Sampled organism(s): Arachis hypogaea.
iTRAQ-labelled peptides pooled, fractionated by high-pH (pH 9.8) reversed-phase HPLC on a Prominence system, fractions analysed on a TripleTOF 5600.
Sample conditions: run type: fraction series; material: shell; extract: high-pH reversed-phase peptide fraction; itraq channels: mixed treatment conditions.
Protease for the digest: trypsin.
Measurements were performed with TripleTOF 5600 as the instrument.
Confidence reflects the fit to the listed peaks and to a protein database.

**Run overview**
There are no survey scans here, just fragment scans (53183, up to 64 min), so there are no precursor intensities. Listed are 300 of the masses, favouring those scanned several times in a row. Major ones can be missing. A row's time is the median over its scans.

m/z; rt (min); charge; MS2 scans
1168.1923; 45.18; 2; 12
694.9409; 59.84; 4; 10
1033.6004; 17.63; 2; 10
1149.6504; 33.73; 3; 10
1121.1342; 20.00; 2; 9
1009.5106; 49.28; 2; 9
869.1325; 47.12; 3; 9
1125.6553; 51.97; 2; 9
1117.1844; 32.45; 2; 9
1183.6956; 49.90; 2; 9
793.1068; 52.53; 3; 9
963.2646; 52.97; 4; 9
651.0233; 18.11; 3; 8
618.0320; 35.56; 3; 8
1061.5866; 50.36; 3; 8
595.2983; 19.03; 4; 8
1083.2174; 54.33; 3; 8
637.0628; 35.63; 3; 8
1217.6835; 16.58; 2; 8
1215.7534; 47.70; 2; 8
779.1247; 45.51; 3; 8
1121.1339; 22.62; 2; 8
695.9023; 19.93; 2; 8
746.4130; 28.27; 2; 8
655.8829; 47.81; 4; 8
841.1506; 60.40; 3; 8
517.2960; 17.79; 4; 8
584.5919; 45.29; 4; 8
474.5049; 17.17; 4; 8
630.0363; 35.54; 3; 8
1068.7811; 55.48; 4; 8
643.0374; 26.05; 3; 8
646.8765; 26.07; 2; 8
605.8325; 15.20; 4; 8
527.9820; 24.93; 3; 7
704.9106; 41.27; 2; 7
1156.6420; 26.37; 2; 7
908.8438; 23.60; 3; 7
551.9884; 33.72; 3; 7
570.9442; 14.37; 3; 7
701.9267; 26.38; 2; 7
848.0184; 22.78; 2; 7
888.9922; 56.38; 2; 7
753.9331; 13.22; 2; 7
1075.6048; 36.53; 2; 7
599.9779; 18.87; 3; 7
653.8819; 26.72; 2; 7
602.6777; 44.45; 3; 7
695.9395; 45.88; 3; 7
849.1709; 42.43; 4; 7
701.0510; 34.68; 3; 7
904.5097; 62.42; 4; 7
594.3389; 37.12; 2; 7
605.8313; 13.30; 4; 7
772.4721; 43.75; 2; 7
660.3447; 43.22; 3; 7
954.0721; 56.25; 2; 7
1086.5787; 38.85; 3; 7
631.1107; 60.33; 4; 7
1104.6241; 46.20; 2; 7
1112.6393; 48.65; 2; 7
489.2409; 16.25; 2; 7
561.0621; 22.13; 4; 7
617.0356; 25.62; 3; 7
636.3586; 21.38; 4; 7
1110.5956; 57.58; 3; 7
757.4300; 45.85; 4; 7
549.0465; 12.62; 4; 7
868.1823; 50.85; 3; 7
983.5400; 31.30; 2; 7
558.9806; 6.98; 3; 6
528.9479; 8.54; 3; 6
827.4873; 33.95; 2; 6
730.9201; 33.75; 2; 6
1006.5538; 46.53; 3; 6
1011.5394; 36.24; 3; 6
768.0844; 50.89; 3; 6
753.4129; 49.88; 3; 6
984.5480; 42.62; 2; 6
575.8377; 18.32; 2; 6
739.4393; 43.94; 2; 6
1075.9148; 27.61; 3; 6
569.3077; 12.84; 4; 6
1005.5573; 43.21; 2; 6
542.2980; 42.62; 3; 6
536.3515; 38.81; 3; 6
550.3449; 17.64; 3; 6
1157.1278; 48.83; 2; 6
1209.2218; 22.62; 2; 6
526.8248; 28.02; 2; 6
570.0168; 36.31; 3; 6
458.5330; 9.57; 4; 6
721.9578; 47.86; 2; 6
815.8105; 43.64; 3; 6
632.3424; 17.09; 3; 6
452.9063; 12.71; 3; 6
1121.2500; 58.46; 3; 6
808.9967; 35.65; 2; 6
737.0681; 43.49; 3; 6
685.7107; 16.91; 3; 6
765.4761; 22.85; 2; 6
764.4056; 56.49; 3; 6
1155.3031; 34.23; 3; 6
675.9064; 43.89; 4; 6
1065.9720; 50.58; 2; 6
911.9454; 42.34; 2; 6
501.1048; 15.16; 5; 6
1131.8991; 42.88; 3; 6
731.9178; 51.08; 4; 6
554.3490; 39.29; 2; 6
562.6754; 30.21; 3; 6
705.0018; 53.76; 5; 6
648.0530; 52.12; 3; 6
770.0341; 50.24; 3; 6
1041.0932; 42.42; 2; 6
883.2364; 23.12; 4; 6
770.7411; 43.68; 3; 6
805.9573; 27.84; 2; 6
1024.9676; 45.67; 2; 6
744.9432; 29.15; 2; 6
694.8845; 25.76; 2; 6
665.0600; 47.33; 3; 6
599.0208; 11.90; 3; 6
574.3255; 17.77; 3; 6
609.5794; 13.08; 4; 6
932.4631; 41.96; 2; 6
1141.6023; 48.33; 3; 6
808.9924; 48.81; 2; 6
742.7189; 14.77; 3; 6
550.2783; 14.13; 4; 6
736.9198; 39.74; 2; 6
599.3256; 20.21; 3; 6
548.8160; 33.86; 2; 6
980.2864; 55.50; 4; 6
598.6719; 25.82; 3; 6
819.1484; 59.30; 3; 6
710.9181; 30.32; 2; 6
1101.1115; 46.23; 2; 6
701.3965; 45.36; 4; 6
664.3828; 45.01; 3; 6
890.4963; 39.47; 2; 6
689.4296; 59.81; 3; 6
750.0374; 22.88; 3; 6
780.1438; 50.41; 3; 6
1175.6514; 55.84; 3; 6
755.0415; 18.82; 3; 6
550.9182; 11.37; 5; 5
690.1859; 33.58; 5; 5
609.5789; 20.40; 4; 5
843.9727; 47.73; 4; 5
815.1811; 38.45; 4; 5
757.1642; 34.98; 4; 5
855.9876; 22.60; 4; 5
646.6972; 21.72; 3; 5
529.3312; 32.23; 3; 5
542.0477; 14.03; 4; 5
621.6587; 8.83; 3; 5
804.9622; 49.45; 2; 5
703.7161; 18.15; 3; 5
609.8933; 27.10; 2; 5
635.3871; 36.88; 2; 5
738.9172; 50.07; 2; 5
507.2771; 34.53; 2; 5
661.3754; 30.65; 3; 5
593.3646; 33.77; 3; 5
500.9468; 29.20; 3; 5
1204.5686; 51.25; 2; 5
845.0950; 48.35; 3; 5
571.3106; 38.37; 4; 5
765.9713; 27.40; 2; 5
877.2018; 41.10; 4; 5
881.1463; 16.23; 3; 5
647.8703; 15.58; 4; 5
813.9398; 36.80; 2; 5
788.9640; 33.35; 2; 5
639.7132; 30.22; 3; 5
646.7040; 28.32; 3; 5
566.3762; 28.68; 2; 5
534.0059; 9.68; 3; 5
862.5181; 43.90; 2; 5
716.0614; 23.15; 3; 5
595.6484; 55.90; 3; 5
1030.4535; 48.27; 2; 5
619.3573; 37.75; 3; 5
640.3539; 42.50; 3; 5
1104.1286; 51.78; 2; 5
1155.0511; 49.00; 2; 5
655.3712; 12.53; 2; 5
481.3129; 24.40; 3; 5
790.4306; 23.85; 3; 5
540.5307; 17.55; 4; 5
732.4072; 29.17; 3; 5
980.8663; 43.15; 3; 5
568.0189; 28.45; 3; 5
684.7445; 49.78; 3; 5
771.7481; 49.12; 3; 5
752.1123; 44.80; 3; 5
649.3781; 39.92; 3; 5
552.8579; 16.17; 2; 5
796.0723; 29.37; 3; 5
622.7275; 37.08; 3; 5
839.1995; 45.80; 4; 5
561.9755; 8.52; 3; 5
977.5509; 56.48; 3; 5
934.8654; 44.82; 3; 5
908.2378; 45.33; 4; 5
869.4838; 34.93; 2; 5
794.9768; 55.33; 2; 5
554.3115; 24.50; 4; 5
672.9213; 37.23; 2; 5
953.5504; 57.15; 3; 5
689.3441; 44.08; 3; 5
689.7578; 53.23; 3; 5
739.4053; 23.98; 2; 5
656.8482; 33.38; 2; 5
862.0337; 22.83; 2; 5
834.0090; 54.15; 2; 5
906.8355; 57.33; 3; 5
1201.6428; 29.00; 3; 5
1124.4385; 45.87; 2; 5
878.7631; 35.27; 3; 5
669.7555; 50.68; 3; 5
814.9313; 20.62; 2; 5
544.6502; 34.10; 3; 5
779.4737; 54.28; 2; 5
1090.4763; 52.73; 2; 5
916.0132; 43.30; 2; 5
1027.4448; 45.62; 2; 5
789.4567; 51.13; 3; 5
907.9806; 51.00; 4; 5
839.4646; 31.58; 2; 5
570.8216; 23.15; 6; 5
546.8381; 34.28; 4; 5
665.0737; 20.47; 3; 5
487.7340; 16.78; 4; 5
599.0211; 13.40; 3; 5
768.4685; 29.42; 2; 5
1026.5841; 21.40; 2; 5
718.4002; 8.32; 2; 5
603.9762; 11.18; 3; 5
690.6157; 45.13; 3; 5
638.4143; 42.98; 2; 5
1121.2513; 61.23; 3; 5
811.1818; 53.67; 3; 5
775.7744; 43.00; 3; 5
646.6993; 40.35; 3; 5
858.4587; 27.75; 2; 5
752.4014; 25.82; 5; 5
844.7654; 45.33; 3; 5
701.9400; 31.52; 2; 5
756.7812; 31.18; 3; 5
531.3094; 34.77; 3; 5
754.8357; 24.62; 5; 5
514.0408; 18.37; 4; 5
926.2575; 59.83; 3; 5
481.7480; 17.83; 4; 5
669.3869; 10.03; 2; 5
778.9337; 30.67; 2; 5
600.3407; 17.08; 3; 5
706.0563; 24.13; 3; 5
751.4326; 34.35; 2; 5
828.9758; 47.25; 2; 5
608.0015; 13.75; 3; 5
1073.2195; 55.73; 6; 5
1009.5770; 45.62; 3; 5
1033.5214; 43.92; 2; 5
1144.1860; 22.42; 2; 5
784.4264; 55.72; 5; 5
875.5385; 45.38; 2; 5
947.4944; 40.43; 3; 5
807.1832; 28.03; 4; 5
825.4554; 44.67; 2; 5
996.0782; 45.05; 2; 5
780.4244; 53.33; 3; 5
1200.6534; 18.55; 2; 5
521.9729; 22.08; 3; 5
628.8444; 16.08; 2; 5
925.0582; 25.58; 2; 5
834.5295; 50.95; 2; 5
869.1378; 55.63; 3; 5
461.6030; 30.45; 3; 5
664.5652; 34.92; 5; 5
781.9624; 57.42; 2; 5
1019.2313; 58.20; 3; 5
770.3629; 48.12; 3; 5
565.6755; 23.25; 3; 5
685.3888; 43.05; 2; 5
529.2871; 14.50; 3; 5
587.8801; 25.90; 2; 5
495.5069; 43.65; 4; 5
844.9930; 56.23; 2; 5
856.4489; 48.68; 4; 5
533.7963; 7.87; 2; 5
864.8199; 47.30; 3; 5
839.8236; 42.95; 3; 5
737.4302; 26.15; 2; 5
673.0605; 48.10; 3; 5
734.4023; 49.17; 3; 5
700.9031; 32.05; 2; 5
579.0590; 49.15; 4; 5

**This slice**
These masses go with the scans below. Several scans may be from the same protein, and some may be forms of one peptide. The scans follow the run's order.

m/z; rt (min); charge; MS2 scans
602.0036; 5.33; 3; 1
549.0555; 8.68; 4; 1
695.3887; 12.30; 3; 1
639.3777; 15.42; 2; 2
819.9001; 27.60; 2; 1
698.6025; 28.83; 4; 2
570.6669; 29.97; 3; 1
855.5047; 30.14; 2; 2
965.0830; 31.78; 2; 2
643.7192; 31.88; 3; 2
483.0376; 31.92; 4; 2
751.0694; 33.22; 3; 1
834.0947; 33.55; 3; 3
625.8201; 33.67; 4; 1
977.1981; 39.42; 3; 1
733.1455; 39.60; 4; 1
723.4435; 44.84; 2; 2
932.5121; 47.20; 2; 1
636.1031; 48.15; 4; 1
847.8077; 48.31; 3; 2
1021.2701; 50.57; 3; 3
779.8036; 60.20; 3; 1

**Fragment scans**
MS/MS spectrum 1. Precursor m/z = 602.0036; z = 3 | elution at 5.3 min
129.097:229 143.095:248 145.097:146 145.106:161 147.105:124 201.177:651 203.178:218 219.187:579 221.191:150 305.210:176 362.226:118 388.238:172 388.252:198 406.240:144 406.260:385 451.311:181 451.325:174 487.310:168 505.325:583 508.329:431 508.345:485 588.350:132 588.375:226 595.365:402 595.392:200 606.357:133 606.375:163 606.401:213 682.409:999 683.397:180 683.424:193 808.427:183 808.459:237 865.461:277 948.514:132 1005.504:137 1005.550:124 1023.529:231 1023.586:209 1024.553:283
Call: [iTRAQ8plex]-TVTSDGTGVSSGK[iTRAQ8plex]
Probability: 99%
Alternative assignments: none in contention
From: DUF5110 domain-containing protein (Ahy_Scaffold1g107315, A0A444WVB5)
Identified fragments: 451.325 [y1] | 508.345 [y2] | 595.365 [y3] | 682.409 [y4] | 406.260 [b1] | 505.325 [b2] | 606.375 [b3] | 808.427 [b5] | 865.461 [b6] | 1023.529 [b8] | 487.310 [b2-18] | 588.375 [b3-18] | 1005.504 [b8-18]

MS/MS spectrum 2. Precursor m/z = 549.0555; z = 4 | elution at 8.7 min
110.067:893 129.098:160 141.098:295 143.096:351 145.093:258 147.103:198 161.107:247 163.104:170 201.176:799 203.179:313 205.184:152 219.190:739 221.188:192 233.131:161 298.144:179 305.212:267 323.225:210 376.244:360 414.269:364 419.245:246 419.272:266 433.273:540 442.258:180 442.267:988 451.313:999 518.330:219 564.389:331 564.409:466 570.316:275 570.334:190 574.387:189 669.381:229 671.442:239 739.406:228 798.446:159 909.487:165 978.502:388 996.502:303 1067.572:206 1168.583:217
Call: [iTRAQ8plex]-HPAESTSATNESILK[iTRAQ8plex]
Probability: 90%
Alternative assignments: none in contention
From: Pyruvate kinase (Ahy_A02g005572, A0A445E7K7)
Identified fragments: 451.313 [y1] | 564.409 [y2] | 442.267 [b1] | 739.406 [b4] | 909.487 [b6-18] | 996.502 [b7-18] | 1168.583 [b9-18] | 414.269 [a1] | 305.212 [intact tag]

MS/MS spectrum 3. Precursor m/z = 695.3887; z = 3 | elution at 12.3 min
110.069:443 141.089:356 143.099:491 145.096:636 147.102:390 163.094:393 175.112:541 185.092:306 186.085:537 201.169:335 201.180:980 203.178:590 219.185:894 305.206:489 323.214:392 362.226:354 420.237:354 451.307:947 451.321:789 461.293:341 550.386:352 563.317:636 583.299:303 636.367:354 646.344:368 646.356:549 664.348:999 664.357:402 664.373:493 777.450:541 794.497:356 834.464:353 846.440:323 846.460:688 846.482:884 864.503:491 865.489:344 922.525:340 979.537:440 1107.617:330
Call: [iTRAQ8plex]-GSNTLSIQGQEDVK[iTRAQ8plex]
Probability: 99%
Alternative assignments: none in contention
From: CAF17 C-terminal domain-containing protein (Ahy_B05g079077, A0A444Z8X5)
Identified fragments: 451.321 [y1] | 550.386 [y2] | 922.525 [y5] | 979.537 [y6] | 1107.617 [y7] | 563.317 [b3] | 664.357 [b4] | 777.450 [b5] | 646.344 [b4-18] | 846.460 [b6-18] | 636.367 [a4]

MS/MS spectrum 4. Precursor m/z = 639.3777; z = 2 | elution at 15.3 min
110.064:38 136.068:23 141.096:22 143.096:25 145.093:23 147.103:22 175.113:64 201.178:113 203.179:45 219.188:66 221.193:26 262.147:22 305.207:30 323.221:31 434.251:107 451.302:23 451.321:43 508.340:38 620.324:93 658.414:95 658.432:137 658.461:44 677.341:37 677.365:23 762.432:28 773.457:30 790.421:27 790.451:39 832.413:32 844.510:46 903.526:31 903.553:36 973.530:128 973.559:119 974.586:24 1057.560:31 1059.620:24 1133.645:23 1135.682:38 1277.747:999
Call: [iTRAQ8plex]-EADGIILSR
Probability: 99%
Alternative assignments: none in contention
From: Pyruvate kinase (Ahy_A02g005572, A0A445E7K7)
Identified fragments: 262.147 [y2] | 658.432 [y6] | 773.457 [y7] | 434.251 [b1] | 620.324 [b3] | 677.341 [b4] | 790.421 [b5] | 903.526 [b6] | 762.432 [a5] | 1277.747 [precursor]

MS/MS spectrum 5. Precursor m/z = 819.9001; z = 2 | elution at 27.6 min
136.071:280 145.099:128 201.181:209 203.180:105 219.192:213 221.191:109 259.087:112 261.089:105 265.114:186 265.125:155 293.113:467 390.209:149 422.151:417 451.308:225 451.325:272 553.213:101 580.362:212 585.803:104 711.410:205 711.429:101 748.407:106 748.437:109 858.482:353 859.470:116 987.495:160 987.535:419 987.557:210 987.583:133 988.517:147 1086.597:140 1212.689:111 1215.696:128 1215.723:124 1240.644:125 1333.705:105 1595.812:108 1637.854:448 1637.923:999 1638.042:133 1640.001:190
Call: YEEMVEFMEK[iTRAQ8plex]
Probability: 99%
Alternative assignments: none in contention
From: 14-3-3 domain-containing protein (Ahy_A07g033487, A0A445C9D4)
Identified fragments: 451.325 [y1] | 580.362 [y2] | 711.410 [y3] | 858.482 [y4] | 987.495 [y5] | 1086.597 [y6] | 293.113 [b2] | 422.151 [b3] | 265.114 [a2]

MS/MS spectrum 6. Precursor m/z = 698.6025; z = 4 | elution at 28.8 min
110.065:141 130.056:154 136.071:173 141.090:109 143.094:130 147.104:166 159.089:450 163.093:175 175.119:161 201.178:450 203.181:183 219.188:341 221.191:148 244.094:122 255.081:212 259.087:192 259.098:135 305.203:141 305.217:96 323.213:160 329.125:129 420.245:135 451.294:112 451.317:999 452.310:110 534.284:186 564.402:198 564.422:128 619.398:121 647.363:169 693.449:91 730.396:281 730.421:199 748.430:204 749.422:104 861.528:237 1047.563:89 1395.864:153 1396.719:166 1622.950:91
Call: [iTRAQ8plex]-DNLTLWTSDM[Oxidation]QDDGADEIK[iTRAQ8plex]
Probability: 90%
Alternative assignments: none in contention
From: 14-3-3 domain-containing protein (Ahy_A07g033487, A0A445C9D4)
Identified fragments: 451.317 [y1] | 564.402 [y2] | 693.449 [y3] | 420.245 [b1] | 534.284 [b2] | 647.363 [b3] | 1047.563 [b6] | 730.396 [b4-18] | 244.094 [DGA internal]

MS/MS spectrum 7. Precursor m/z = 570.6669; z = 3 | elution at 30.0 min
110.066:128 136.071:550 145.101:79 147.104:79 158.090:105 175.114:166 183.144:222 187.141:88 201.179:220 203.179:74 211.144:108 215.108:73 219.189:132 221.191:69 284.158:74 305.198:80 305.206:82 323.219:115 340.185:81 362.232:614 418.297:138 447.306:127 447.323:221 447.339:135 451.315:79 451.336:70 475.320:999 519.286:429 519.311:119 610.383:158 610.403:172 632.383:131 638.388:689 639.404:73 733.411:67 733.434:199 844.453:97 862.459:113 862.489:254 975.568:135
Call: [iTRAQ8plex]-GLYPIETISTVGR
Probability: 99%
Alternative assignments: none in contention
From: Pyruvate kinase (Ahy_A02g005572, A0A445E7K7)
Identified fragments: 519.286 [y5] | 632.383 [y6] | 733.411 [y7] | 862.459 [y8] | 362.232 [b1] | 475.320 [b2] | 638.388 [b3] | 158.090 [y1-17] | 844.453 [y8-18] | 447.323 [a2] | 610.383 [a3] | 211.144 [PI internal] | 340.185 [PIE internal]

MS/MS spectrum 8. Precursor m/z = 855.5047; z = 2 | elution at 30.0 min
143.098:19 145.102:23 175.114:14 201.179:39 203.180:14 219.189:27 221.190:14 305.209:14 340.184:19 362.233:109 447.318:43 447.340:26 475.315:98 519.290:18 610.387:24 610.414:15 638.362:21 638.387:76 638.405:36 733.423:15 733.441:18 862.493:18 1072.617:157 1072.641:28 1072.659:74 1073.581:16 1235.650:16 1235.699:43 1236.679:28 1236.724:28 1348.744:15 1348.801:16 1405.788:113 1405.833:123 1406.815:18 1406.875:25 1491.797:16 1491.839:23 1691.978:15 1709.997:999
The same neutral mass as scan 7, at another charge and at about the same time. Recurring here: scan 7's b1, b2, b3, y5 and y7.
Call: [iTRAQ8plex]-GLYPIETISTVGR
Probability: 90%
Alternative assignments: none in contention
From: Pyruvate kinase (Ahy_A02g005572, A0A445E7K7)
Identified fragments: 519.290 [y5] | 733.423 [y7] | 1072.617 [y10] | 1235.650 [y11] | 1348.744 [y12] | 362.233 [b1] | 475.315 [b2] | 638.387 [b3] | 447.318 [a2] | 610.387 [a3] | 340.184 [PIE internal]

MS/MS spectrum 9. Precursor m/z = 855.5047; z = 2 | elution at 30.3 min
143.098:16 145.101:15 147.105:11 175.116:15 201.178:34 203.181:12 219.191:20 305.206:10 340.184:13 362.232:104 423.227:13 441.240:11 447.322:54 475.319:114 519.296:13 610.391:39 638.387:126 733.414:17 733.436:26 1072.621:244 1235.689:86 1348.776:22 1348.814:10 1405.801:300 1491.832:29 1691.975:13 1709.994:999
Same precursor as scan 8 and at about the same time. Shared peaks include scan 8's b1, b2, b3, y5 and y7.
Call: [iTRAQ8plex]-GLYPIETISTVGR
Probability: 98%
Alternative assignments: none in contention
From: Pyruvate kinase (Ahy_A02g005572, A0A445E7K7)
Identified fragments: 175.116 [y1] | 519.296 [y5] | 733.414 [y7] | 362.232 [b1] | 475.319 [b2] | 638.387 [b3] | 423.227 [y8-17^2+] | 447.322 [a2] | 610.391 [a3] | 340.184 [PIE internal]

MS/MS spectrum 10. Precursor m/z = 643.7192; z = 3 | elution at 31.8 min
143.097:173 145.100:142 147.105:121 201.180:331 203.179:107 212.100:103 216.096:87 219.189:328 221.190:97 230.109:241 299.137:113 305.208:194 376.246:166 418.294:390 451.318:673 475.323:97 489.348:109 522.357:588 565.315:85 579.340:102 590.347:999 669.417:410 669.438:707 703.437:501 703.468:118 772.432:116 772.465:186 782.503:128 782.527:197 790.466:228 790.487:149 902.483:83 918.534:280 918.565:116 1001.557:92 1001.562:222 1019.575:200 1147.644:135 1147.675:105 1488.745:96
Call: [iTRAQ8plex]-LGDLSQTQIFAK[iTRAQ8plex]
Probability: 99%
Alternative assignments: none in contention
From: Pyruvate kinase (Ahy_A02g005572, A0A445E7K7)
Identified fragments: 451.318 [y1] | 522.357 [y2] | 669.417 [y3] | 782.503 [y4] | 418.294 [b1] | 475.323 [b2] | 590.347 [b3] | 703.437 [b4] | 790.466 [b5] | 918.534 [b6] | 1019.575 [b7] | 1147.644 [b8] | 772.465 [b5-18] | 1001.557 [b7-18]

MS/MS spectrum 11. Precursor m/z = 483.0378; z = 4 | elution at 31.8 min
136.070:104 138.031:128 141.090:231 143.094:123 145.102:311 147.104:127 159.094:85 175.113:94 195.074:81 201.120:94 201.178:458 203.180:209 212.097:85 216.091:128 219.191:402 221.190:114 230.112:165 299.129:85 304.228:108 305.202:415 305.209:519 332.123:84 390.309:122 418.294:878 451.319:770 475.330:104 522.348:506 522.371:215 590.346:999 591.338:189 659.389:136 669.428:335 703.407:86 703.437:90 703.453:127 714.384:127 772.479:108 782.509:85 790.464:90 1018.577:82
Same neutral mass as scan 10, in a different charge state and at about the same time. Shared peaks include that scan's b1, b3, b4, b5, y1, y2, y3 and y4.
Call: [iTRAQ8plex]-LGDLSQTQIFAK[iTRAQ8plex]
Probability: 99%
Alternative assignments: none in contention
From: Pyruvate kinase (Ahy_A02g005572, A0A445E7K7)
Identified fragments: 451.319 [y1] | 522.348 [y2] | 669.428 [y3] | 782.509 [y4] | 418.294 [b1] | 590.346 [b3] | 703.437 [b4] | 790.464 [b5] | 390.309 [a1] | 230.112 [QT internal]

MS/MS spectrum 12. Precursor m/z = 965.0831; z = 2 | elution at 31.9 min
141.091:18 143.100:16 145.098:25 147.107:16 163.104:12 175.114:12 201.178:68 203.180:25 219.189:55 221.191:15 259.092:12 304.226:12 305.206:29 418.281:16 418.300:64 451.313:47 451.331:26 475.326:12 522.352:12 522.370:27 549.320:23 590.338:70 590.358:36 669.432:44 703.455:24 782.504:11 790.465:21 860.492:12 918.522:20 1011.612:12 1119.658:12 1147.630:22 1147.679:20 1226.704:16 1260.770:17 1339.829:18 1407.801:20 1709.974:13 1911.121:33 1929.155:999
Same neutral mass as scan 10, in a different charge state and at about the same time. Recurring here: scan 10's b3, b5, b6, b8, y1, y2, y3 and y4.
Call: [iTRAQ8plex]-LGDLSQTQIFAK[iTRAQ8plex]
Probability: 99%
Alternative assignments: none in contention
From: Pyruvate kinase (Ahy_A02g005572, A0A445E7K7)
Identified fragments: 451.313 [y1] | 522.352 [y2] | 669.432 [y3] | 782.504 [y4] | 1011.612 [y6] | 1226.704 [y8] | 418.300 [b1] | 475.326 [b2] | 590.338 [b3] | 790.465 [b5] | 918.522 [b6] | 1147.630 [b8] | 1407.801 [b10]

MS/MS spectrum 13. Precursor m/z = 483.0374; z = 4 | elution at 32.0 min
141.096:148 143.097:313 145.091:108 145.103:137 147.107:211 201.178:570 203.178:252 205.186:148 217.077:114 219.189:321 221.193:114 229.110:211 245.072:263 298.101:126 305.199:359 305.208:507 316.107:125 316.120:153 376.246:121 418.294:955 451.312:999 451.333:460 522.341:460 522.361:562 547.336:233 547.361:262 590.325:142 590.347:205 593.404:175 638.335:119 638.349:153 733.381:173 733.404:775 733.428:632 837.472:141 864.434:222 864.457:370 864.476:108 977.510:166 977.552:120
The same precursor as scan 11 and at about the same time. Recurring here: that scan's b1, b3, y1 and y2.
Call: [iTRAQ8plex]-LGDLSQTQIFAK[iTRAQ8plex]
Probability: 90%
Alternative assignments: none in contention
From: Pyruvate kinase (Ahy_A02g005572, A0A445E7K7)
Identified fragments: 451.312 [y1] | 522.361 [y2] | 418.294 [b1] | 590.347 [b3]

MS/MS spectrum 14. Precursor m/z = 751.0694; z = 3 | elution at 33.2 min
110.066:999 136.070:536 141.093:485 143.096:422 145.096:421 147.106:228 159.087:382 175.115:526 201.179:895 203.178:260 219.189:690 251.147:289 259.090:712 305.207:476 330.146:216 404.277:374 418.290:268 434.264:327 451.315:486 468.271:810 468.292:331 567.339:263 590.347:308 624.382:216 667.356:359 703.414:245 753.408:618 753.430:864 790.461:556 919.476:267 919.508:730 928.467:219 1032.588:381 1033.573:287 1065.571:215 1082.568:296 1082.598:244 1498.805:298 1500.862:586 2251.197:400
Call: [iTRAQ8plex]-YVGEPMTHLESIASSAVR
Probability: 90%
Alternative assignments: none in contention
From: Pyruvate kinase (Ahy_A02g005572, A0A445E7K7)
Identified fragments: 703.414 [y7] | 919.476 [y9] | 1032.588 [y10] | 468.271 [b1] | 567.339 [b2] | 753.408 [b4] | 1082.568 [b7] | 251.147 [y5-18^2+]

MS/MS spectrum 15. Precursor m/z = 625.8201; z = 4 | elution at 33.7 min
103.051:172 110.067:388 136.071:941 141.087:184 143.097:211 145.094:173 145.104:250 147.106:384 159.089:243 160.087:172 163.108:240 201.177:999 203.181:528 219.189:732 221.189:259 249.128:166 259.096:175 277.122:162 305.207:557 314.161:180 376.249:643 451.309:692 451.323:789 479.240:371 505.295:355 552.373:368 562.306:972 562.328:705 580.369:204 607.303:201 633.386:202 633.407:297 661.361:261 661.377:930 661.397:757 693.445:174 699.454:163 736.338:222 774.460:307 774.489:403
Call: [iTRAQ8plex]-AEGVLFEDDGDGYEFTK[iTRAQ8plex]
Probability: 90%
Alternative assignments: none in contention
From: DUF5110 domain-containing protein (Ahy_Scaffold1g107315, A0A444WVB5)
Identified fragments: 451.323 [y1] | 552.373 [y2] | 376.249 [b1] | 505.295 [b2] | 562.306 [b3] | 661.377 [b4] | 774.460 [b5] | 633.386 [a4]

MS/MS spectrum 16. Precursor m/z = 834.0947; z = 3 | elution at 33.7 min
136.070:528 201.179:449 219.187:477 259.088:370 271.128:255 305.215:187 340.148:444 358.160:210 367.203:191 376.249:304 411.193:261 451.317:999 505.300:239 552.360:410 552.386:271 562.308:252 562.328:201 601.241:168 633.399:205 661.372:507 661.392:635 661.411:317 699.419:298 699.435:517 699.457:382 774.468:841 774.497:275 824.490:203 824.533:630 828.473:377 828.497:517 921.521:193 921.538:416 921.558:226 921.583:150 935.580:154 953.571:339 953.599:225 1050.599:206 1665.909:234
Same neutral mass as scan 15, in a different charge state and at about the same time. Recurring here: scan 15's b1, b2, b3, b4, b5, y1 and y2.
Call: [iTRAQ8plex]-AEGVLFEDDGDGYEFTK[iTRAQ8plex]
Probability: 99%
Alternative assignments: none in contention
From: DUF5110 domain-containing protein (Ahy_Scaffold1g107315, A0A444WVB5)
Identified fragments: 451.317 [y1] | 552.360 [y2] | 699.435 [y3] | 828.473 [y4] | 376.249 [b1] | 505.300 [b2] | 562.308 [b3] | 661.392 [b4] | 774.468 [b5] | 921.538 [b6] | 305.215 [intact tag]

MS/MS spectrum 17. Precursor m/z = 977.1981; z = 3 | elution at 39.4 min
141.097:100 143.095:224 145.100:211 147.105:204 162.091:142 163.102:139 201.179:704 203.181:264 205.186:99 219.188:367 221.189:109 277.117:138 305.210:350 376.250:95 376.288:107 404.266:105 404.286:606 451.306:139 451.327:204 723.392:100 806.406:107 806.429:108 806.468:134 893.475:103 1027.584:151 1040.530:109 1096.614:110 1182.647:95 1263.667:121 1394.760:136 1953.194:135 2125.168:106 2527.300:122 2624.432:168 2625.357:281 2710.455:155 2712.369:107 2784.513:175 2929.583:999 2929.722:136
Call: [iTRAQ8plex]-VGTEDSFFEMVSLRPGGTYTK[iTRAQ8plex]
Probability: 90%
Alternative assignments: none in contention
From: Uncharacterized protein (Ahy_B08g094224, A0A444Y8H9)
Identified fragments: 451.327 [y1] | 1027.584 [y7] | 404.286 [b1] | 806.429 [b5] | 1040.530 [b7] | 376.288 [a1]

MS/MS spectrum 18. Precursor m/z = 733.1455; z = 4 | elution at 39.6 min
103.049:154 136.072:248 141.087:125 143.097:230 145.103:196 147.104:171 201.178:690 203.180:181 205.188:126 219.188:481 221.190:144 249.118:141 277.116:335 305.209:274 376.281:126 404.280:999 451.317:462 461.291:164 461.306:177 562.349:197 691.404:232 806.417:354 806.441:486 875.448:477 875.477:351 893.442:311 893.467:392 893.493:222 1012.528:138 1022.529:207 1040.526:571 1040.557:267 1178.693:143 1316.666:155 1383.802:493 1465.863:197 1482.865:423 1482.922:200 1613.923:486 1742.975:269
The same neutral mass as scan 17, in a different charge state and at about the same time. Shared peaks include scan 17's b1, b5, b7 and y1.
Call: [iTRAQ8plex]-VGTEDSFFEMVSLRPGGTYTK[iTRAQ8plex]
Probability: 99%
Alternative assignments: none in contention
From: Uncharacterized protein (Ahy_B08g094224, A0A444Y8H9)
Identified fragments: 451.317 [y1] | 1383.802 [y10] | 1482.865 [y11] | 1613.923 [y12] | 1742.975 [y13] | 404.280 [b1] | 461.306 [b2] | 562.349 [b3] | 691.404 [b4] | 806.417 [b5] | 893.442 [b6] | 1040.526 [b7] | 875.448 [b6-18] | 1022.529 [b7-18] | 376.281 [a1] | 1012.528 [a7]

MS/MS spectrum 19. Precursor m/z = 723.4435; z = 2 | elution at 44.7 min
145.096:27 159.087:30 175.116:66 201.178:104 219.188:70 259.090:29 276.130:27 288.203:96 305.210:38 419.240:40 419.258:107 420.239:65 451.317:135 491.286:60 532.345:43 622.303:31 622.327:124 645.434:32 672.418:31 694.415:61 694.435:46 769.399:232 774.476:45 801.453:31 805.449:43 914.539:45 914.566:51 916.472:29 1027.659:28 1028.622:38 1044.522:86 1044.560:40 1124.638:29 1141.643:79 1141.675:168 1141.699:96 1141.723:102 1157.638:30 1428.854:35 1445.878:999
Call: [iTRAQ8plex]-NILELAAELR
Probability: 99%
Alternative assignments: none in contention
From: Uncharacterized protein (Ahy_B08g094224, A0A444Y8H9)
Identified fragments: 175.116 [y1] | 288.203 [y2] | 672.418 [y6] | 801.453 [y7] | 914.539 [y8] | 419.258 [b1] | 532.345 [b2] | 645.434 [b3] | 774.476 [b4] | 1141.643 [b8-17] | 1445.878 [precursor]

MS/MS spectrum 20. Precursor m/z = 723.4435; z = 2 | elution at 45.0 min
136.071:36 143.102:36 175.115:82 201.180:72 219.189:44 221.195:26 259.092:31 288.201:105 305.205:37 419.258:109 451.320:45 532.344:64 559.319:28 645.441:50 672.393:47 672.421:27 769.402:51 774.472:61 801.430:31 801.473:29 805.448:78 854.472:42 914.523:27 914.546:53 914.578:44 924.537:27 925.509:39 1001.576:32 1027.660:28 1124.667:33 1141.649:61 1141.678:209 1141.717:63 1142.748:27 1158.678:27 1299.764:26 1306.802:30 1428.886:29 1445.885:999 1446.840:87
The same precursor as scan 19 and at about the same time. Recurring here: scan 19's b1, b2, b4, y2 and y8.
Call: [iTRAQ8plex]-NILELAAELR
Probability: 99%
Alternative assignments: none in contention
From: Uncharacterized protein (Ahy_B08g094224, A0A444Y8H9)
Identified fragments: 288.201 [y2] | 559.319 [y5] | 672.393 [y6] | 914.523 [y8] | 419.258 [b1] | 532.344 [b2] | 774.472 [b4] | 1158.678 [b8] | 1141.649 [b8-17]

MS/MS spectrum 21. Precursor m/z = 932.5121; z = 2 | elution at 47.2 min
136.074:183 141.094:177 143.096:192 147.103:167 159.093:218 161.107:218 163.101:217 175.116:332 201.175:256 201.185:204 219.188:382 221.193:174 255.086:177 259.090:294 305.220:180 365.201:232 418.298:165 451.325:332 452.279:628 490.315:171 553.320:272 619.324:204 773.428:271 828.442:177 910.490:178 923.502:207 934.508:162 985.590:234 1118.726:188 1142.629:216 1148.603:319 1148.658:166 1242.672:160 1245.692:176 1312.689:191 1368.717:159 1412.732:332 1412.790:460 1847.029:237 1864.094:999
Call: [iTRAQ8plex]-FTYGLVMEEITTR
Probability: 90%
Alternative assignments: none in contention
From: Uncharacterized protein (Ahy_B08g094224, A0A444Y8H9)
Identified fragments: 175.116 [y1] | 1148.603 [y10] | 1412.732 [y12] | 452.279 [b1] | 553.320 [b2] | 773.428 [b4] | 923.502 [precursor-18^2+] | 136.074 [Y immonium]

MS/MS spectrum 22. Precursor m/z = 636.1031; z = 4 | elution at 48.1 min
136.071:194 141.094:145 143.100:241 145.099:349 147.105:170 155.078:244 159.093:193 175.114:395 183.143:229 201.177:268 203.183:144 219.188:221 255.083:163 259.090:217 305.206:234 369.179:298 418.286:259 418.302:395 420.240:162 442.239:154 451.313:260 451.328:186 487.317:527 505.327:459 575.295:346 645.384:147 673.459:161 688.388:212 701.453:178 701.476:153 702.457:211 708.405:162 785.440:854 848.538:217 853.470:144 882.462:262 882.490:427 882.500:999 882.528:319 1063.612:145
Call: [iTRAQ8plex]-LSPVFTGGPGVDEVPPIWVDR
Probability: 90%
Alternative assignments: none in contention
From: Uncharacterized protein (Ahy_B08g094224, A0A444Y8H9)
Identified fragments: 575.295 [y4] | 688.388 [y5] | 785.440 [y6] | 882.490 [y7] | 418.302 [b1] | 505.327 [b2] | 701.453 [b4] | 848.538 [b5] | 1063.612 [b8] | 487.317 [b2-18] | 673.459 [a4] | 369.179 [PGVD internal] | 159.093 [W immonium]

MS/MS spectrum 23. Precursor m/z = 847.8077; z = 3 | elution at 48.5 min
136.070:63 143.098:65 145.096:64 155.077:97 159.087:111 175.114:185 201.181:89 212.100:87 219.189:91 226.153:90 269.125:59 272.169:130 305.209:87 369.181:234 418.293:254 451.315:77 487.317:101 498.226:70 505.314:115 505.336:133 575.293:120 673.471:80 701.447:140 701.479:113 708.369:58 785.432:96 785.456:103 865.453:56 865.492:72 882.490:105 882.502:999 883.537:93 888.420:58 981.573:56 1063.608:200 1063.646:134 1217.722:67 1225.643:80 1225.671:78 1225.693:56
The same neutral mass as scan 22, at another charge and at about the same time. Shared peaks include scan 22's b1, b2, b4, b8, y4, y6 and y7.
Call: [iTRAQ8plex]-LSPVFTGGPGVDEVPPIWVDR
Probability: 90%
Alternative assignments: none in contention
From: Uncharacterized protein (Ahy_B08g094224, A0A444Y8H9)
Identified fragments: 575.293 [y4] | 785.432 [y6] | 882.490 [y7] | 1225.643 [y10] | 418.293 [b1] | 505.336 [b2] | 701.447 [b4] | 1063.608 [b8] | 865.453 [y7-17] | 487.317 [b2-18] | 269.125 [GGPG internal] | 708.369 [PPIWVD internal]

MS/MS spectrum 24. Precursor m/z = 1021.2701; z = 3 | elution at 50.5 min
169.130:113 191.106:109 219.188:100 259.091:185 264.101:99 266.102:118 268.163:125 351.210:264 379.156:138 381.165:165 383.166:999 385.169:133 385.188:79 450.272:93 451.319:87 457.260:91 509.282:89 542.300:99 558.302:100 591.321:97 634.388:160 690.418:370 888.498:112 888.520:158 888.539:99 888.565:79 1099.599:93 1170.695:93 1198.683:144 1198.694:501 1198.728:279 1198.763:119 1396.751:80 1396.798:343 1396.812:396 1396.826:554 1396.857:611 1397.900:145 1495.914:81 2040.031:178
Call: [iTRAQ8plex]-TANVPTPNVPVATVPPLYAALLTPQGR
Probability: 90%
Alternative assignments: none in contention
From: CAF17 C-terminal domain-containing protein (Ahy_B05g079077, A0A444Z8X5)
Identified fragments: 457.260 [y4] | 558.302 [y5] | 1396.798 [y13] | 690.418 [b4] | 888.520 [b6] | 1099.599 [b8] | 1198.683 [b9] | 1170.695 [a9]

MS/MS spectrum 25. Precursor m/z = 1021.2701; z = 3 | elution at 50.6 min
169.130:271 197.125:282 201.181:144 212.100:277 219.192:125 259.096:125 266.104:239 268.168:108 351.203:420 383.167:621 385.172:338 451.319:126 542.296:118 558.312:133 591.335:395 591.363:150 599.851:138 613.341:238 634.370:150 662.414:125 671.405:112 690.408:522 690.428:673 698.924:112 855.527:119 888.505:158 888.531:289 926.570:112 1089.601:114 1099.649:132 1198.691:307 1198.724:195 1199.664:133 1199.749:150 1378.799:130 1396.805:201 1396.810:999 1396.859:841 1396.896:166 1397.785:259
The same precursor as scan 24 and at about the same time. Recurring here: scan 24's b4, b6, b9 and y13.
Call: [iTRAQ8plex]-TANVPTPNVPVATVPPLYAALLTPQGR
Probability: 60%
Alternative assignments: none in contention
From: CAF17 C-terminal domain-containing protein (Ahy_B05g079077, A0A444Z8X5), if the peptide is right
Identified fragments: 1089.601 [y10] | 1396.805 [y13] | 591.335 [b3] | 690.408 [b4] | 888.505 [b6] | 1198.691 [b9] | 1378.799 [y13-18] | 662.414 [a4]

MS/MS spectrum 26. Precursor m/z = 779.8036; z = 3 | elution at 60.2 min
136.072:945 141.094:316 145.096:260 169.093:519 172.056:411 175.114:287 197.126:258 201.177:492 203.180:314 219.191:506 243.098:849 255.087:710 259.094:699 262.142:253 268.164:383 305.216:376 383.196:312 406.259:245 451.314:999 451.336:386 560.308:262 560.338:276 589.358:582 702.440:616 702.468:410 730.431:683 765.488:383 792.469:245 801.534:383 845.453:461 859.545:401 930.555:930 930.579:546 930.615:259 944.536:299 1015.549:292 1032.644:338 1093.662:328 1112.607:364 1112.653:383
Call: [iTRAQ8plex]-VANLVEYLVGPLGSGLK[iTRAQ8plex]
Probability: 90%
Alternative assignments: none in contention
From: Beta-adaptin-like protein (Ahy_A10g048123, A0A445B4A4)
Identified fragments: 451.314 [y1] | 765.488 [y5] | 1032.644 [y8] | 589.358 [b3] | 702.440 [b4] | 930.555 [b6] | 268.164 [GPL internal]

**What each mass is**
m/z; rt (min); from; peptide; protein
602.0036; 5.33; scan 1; [iTRAQ8plex]-TVTSDGTGVSSGK[iTRAQ8plex]; DUF5110 domain-containing protein (A0A444WVB5)
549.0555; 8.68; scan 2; [iTRAQ8plex]-HPAESTSATNESILK[iTRAQ8plex]; Pyruvate kinase (A0A445E7K7)
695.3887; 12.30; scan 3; [iTRAQ8plex]-GSNTLSIQGQEDVK[iTRAQ8plex]; CAF17 C-terminal domain-containing protein (A0A444Z8X5)
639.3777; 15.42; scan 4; [iTRAQ8plex]-EADGIILSR; Pyruvate kinase (A0A445E7K7)
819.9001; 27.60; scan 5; YEEMVEFMEK[iTRAQ8plex]; 14-3-3 domain-containing protein (A0A445C9D4)
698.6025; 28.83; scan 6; [iTRAQ8plex]-DNLTLWTSDM[Oxidation]QDDGADEIK[iTRAQ8plex]; 14-3-3 domain-containing protein (A0A445C9D4)
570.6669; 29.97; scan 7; [iTRAQ8plex]-GLYPIETISTVGR; Pyruvate kinase (A0A445E7K7)
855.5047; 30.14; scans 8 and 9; [iTRAQ8plex]-GLYPIETISTVGR; Pyruvate kinase (A0A445E7K7)
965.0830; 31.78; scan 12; [iTRAQ8plex]-LGDLSQTQIFAK[iTRAQ8plex]; Pyruvate kinase (A0A445E7K7)
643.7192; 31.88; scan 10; [iTRAQ8plex]-LGDLSQTQIFAK[iTRAQ8plex]; Pyruvate kinase (A0A445E7K7)
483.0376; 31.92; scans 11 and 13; [iTRAQ8plex]-LGDLSQTQIFAK[iTRAQ8plex]; Pyruvate kinase (A0A445E7K7)
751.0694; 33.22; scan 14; [iTRAQ8plex]-YVGEPMTHLESIASSAVR; Pyruvate kinase (A0A445E7K7)
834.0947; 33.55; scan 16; [iTRAQ8plex]-AEGVLFEDDGDGYEFTK[iTRAQ8plex]; DUF5110 domain-containing protein (A0A444WVB5)
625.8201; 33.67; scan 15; [iTRAQ8plex]-AEGVLFEDDGDGYEFTK[iTRAQ8plex]; DUF5110 domain-containing protein (A0A444WVB5)
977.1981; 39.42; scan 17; [iTRAQ8plex]-VGTEDSFFEMVSLRPGGTYTK[iTRAQ8plex]; Uncharacterized protein (A0A444Y8H9)
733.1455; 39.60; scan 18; [iTRAQ8plex]-VGTEDSFFEMVSLRPGGTYTK[iTRAQ8plex]; Uncharacterized protein (A0A444Y8H9)
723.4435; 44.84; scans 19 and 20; [iTRAQ8plex]-NILELAAELR; Uncharacterized protein (A0A444Y8H9)
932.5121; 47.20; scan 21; [iTRAQ8plex]-FTYGLVMEEITTR; Uncharacterized protein (A0A444Y8H9)
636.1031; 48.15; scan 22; [iTRAQ8plex]-LSPVFTGGPGVDEVPPIWVDR; Uncharacterized protein (A0A444Y8H9)
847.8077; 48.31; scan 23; [iTRAQ8plex]-LSPVFTGGPGVDEVPPIWVDR; Uncharacterized protein (A0A444Y8H9)
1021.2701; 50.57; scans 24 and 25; [iTRAQ8plex]-TANVPTPNVPVATVPPLYAALLTPQGR; CAF17 C-terminal domain-containing protein (A0A444Z8X5)
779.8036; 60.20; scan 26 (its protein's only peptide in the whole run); [iTRAQ8plex]-VANLVEYLVGPLGSGLK[iTRAQ8plex]; Beta-adaptin-like protein (A0A445B4A4) (rests on one peptide)

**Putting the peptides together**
- Scans 1, 15 and 16: 2 peptides of DUF5110 domain-containing protein (Ahy_Scaffold1g107315, A0A444WVB5). These scans cover residues 75-87 and 683-699 of its 1038 residues.
- Scans 2, 4, 7, 8, 9, 10, 11, 12, 13 and 14: 5 peptides of Pyruvate kinase (Ahy_A02g005572, A0A445E7K7). These scans cover residues 308-319, 335-343, 416-428, 449-466 and 539-553 of its 1074 residues.
- Scans 3 and 24: 2 peptides of CAF17 C-terminal domain-containing protein (Ahy_B05g079077, A0A444Z8X5). These scans cover residues 80-106 and 372-385 of its 408 residues. Scan 25 may belong here too.
- Scans 5 and 6: 2 peptides of 14-3-3 domain-containing protein (Ahy_A07g033487, A0A445C9D4). These scans cover residues 24-33 and 278-296 of its 305 residues.
- Scans 17, 18, 19, 20, 21, 22 and 23: 4 peptides of Uncharacterized protein (Ahy_B08g094224, A0A444Y8H9). These scans cover residues 610-630, 966-986, 1003-1015 and 1160-1169 of its 1308 residues.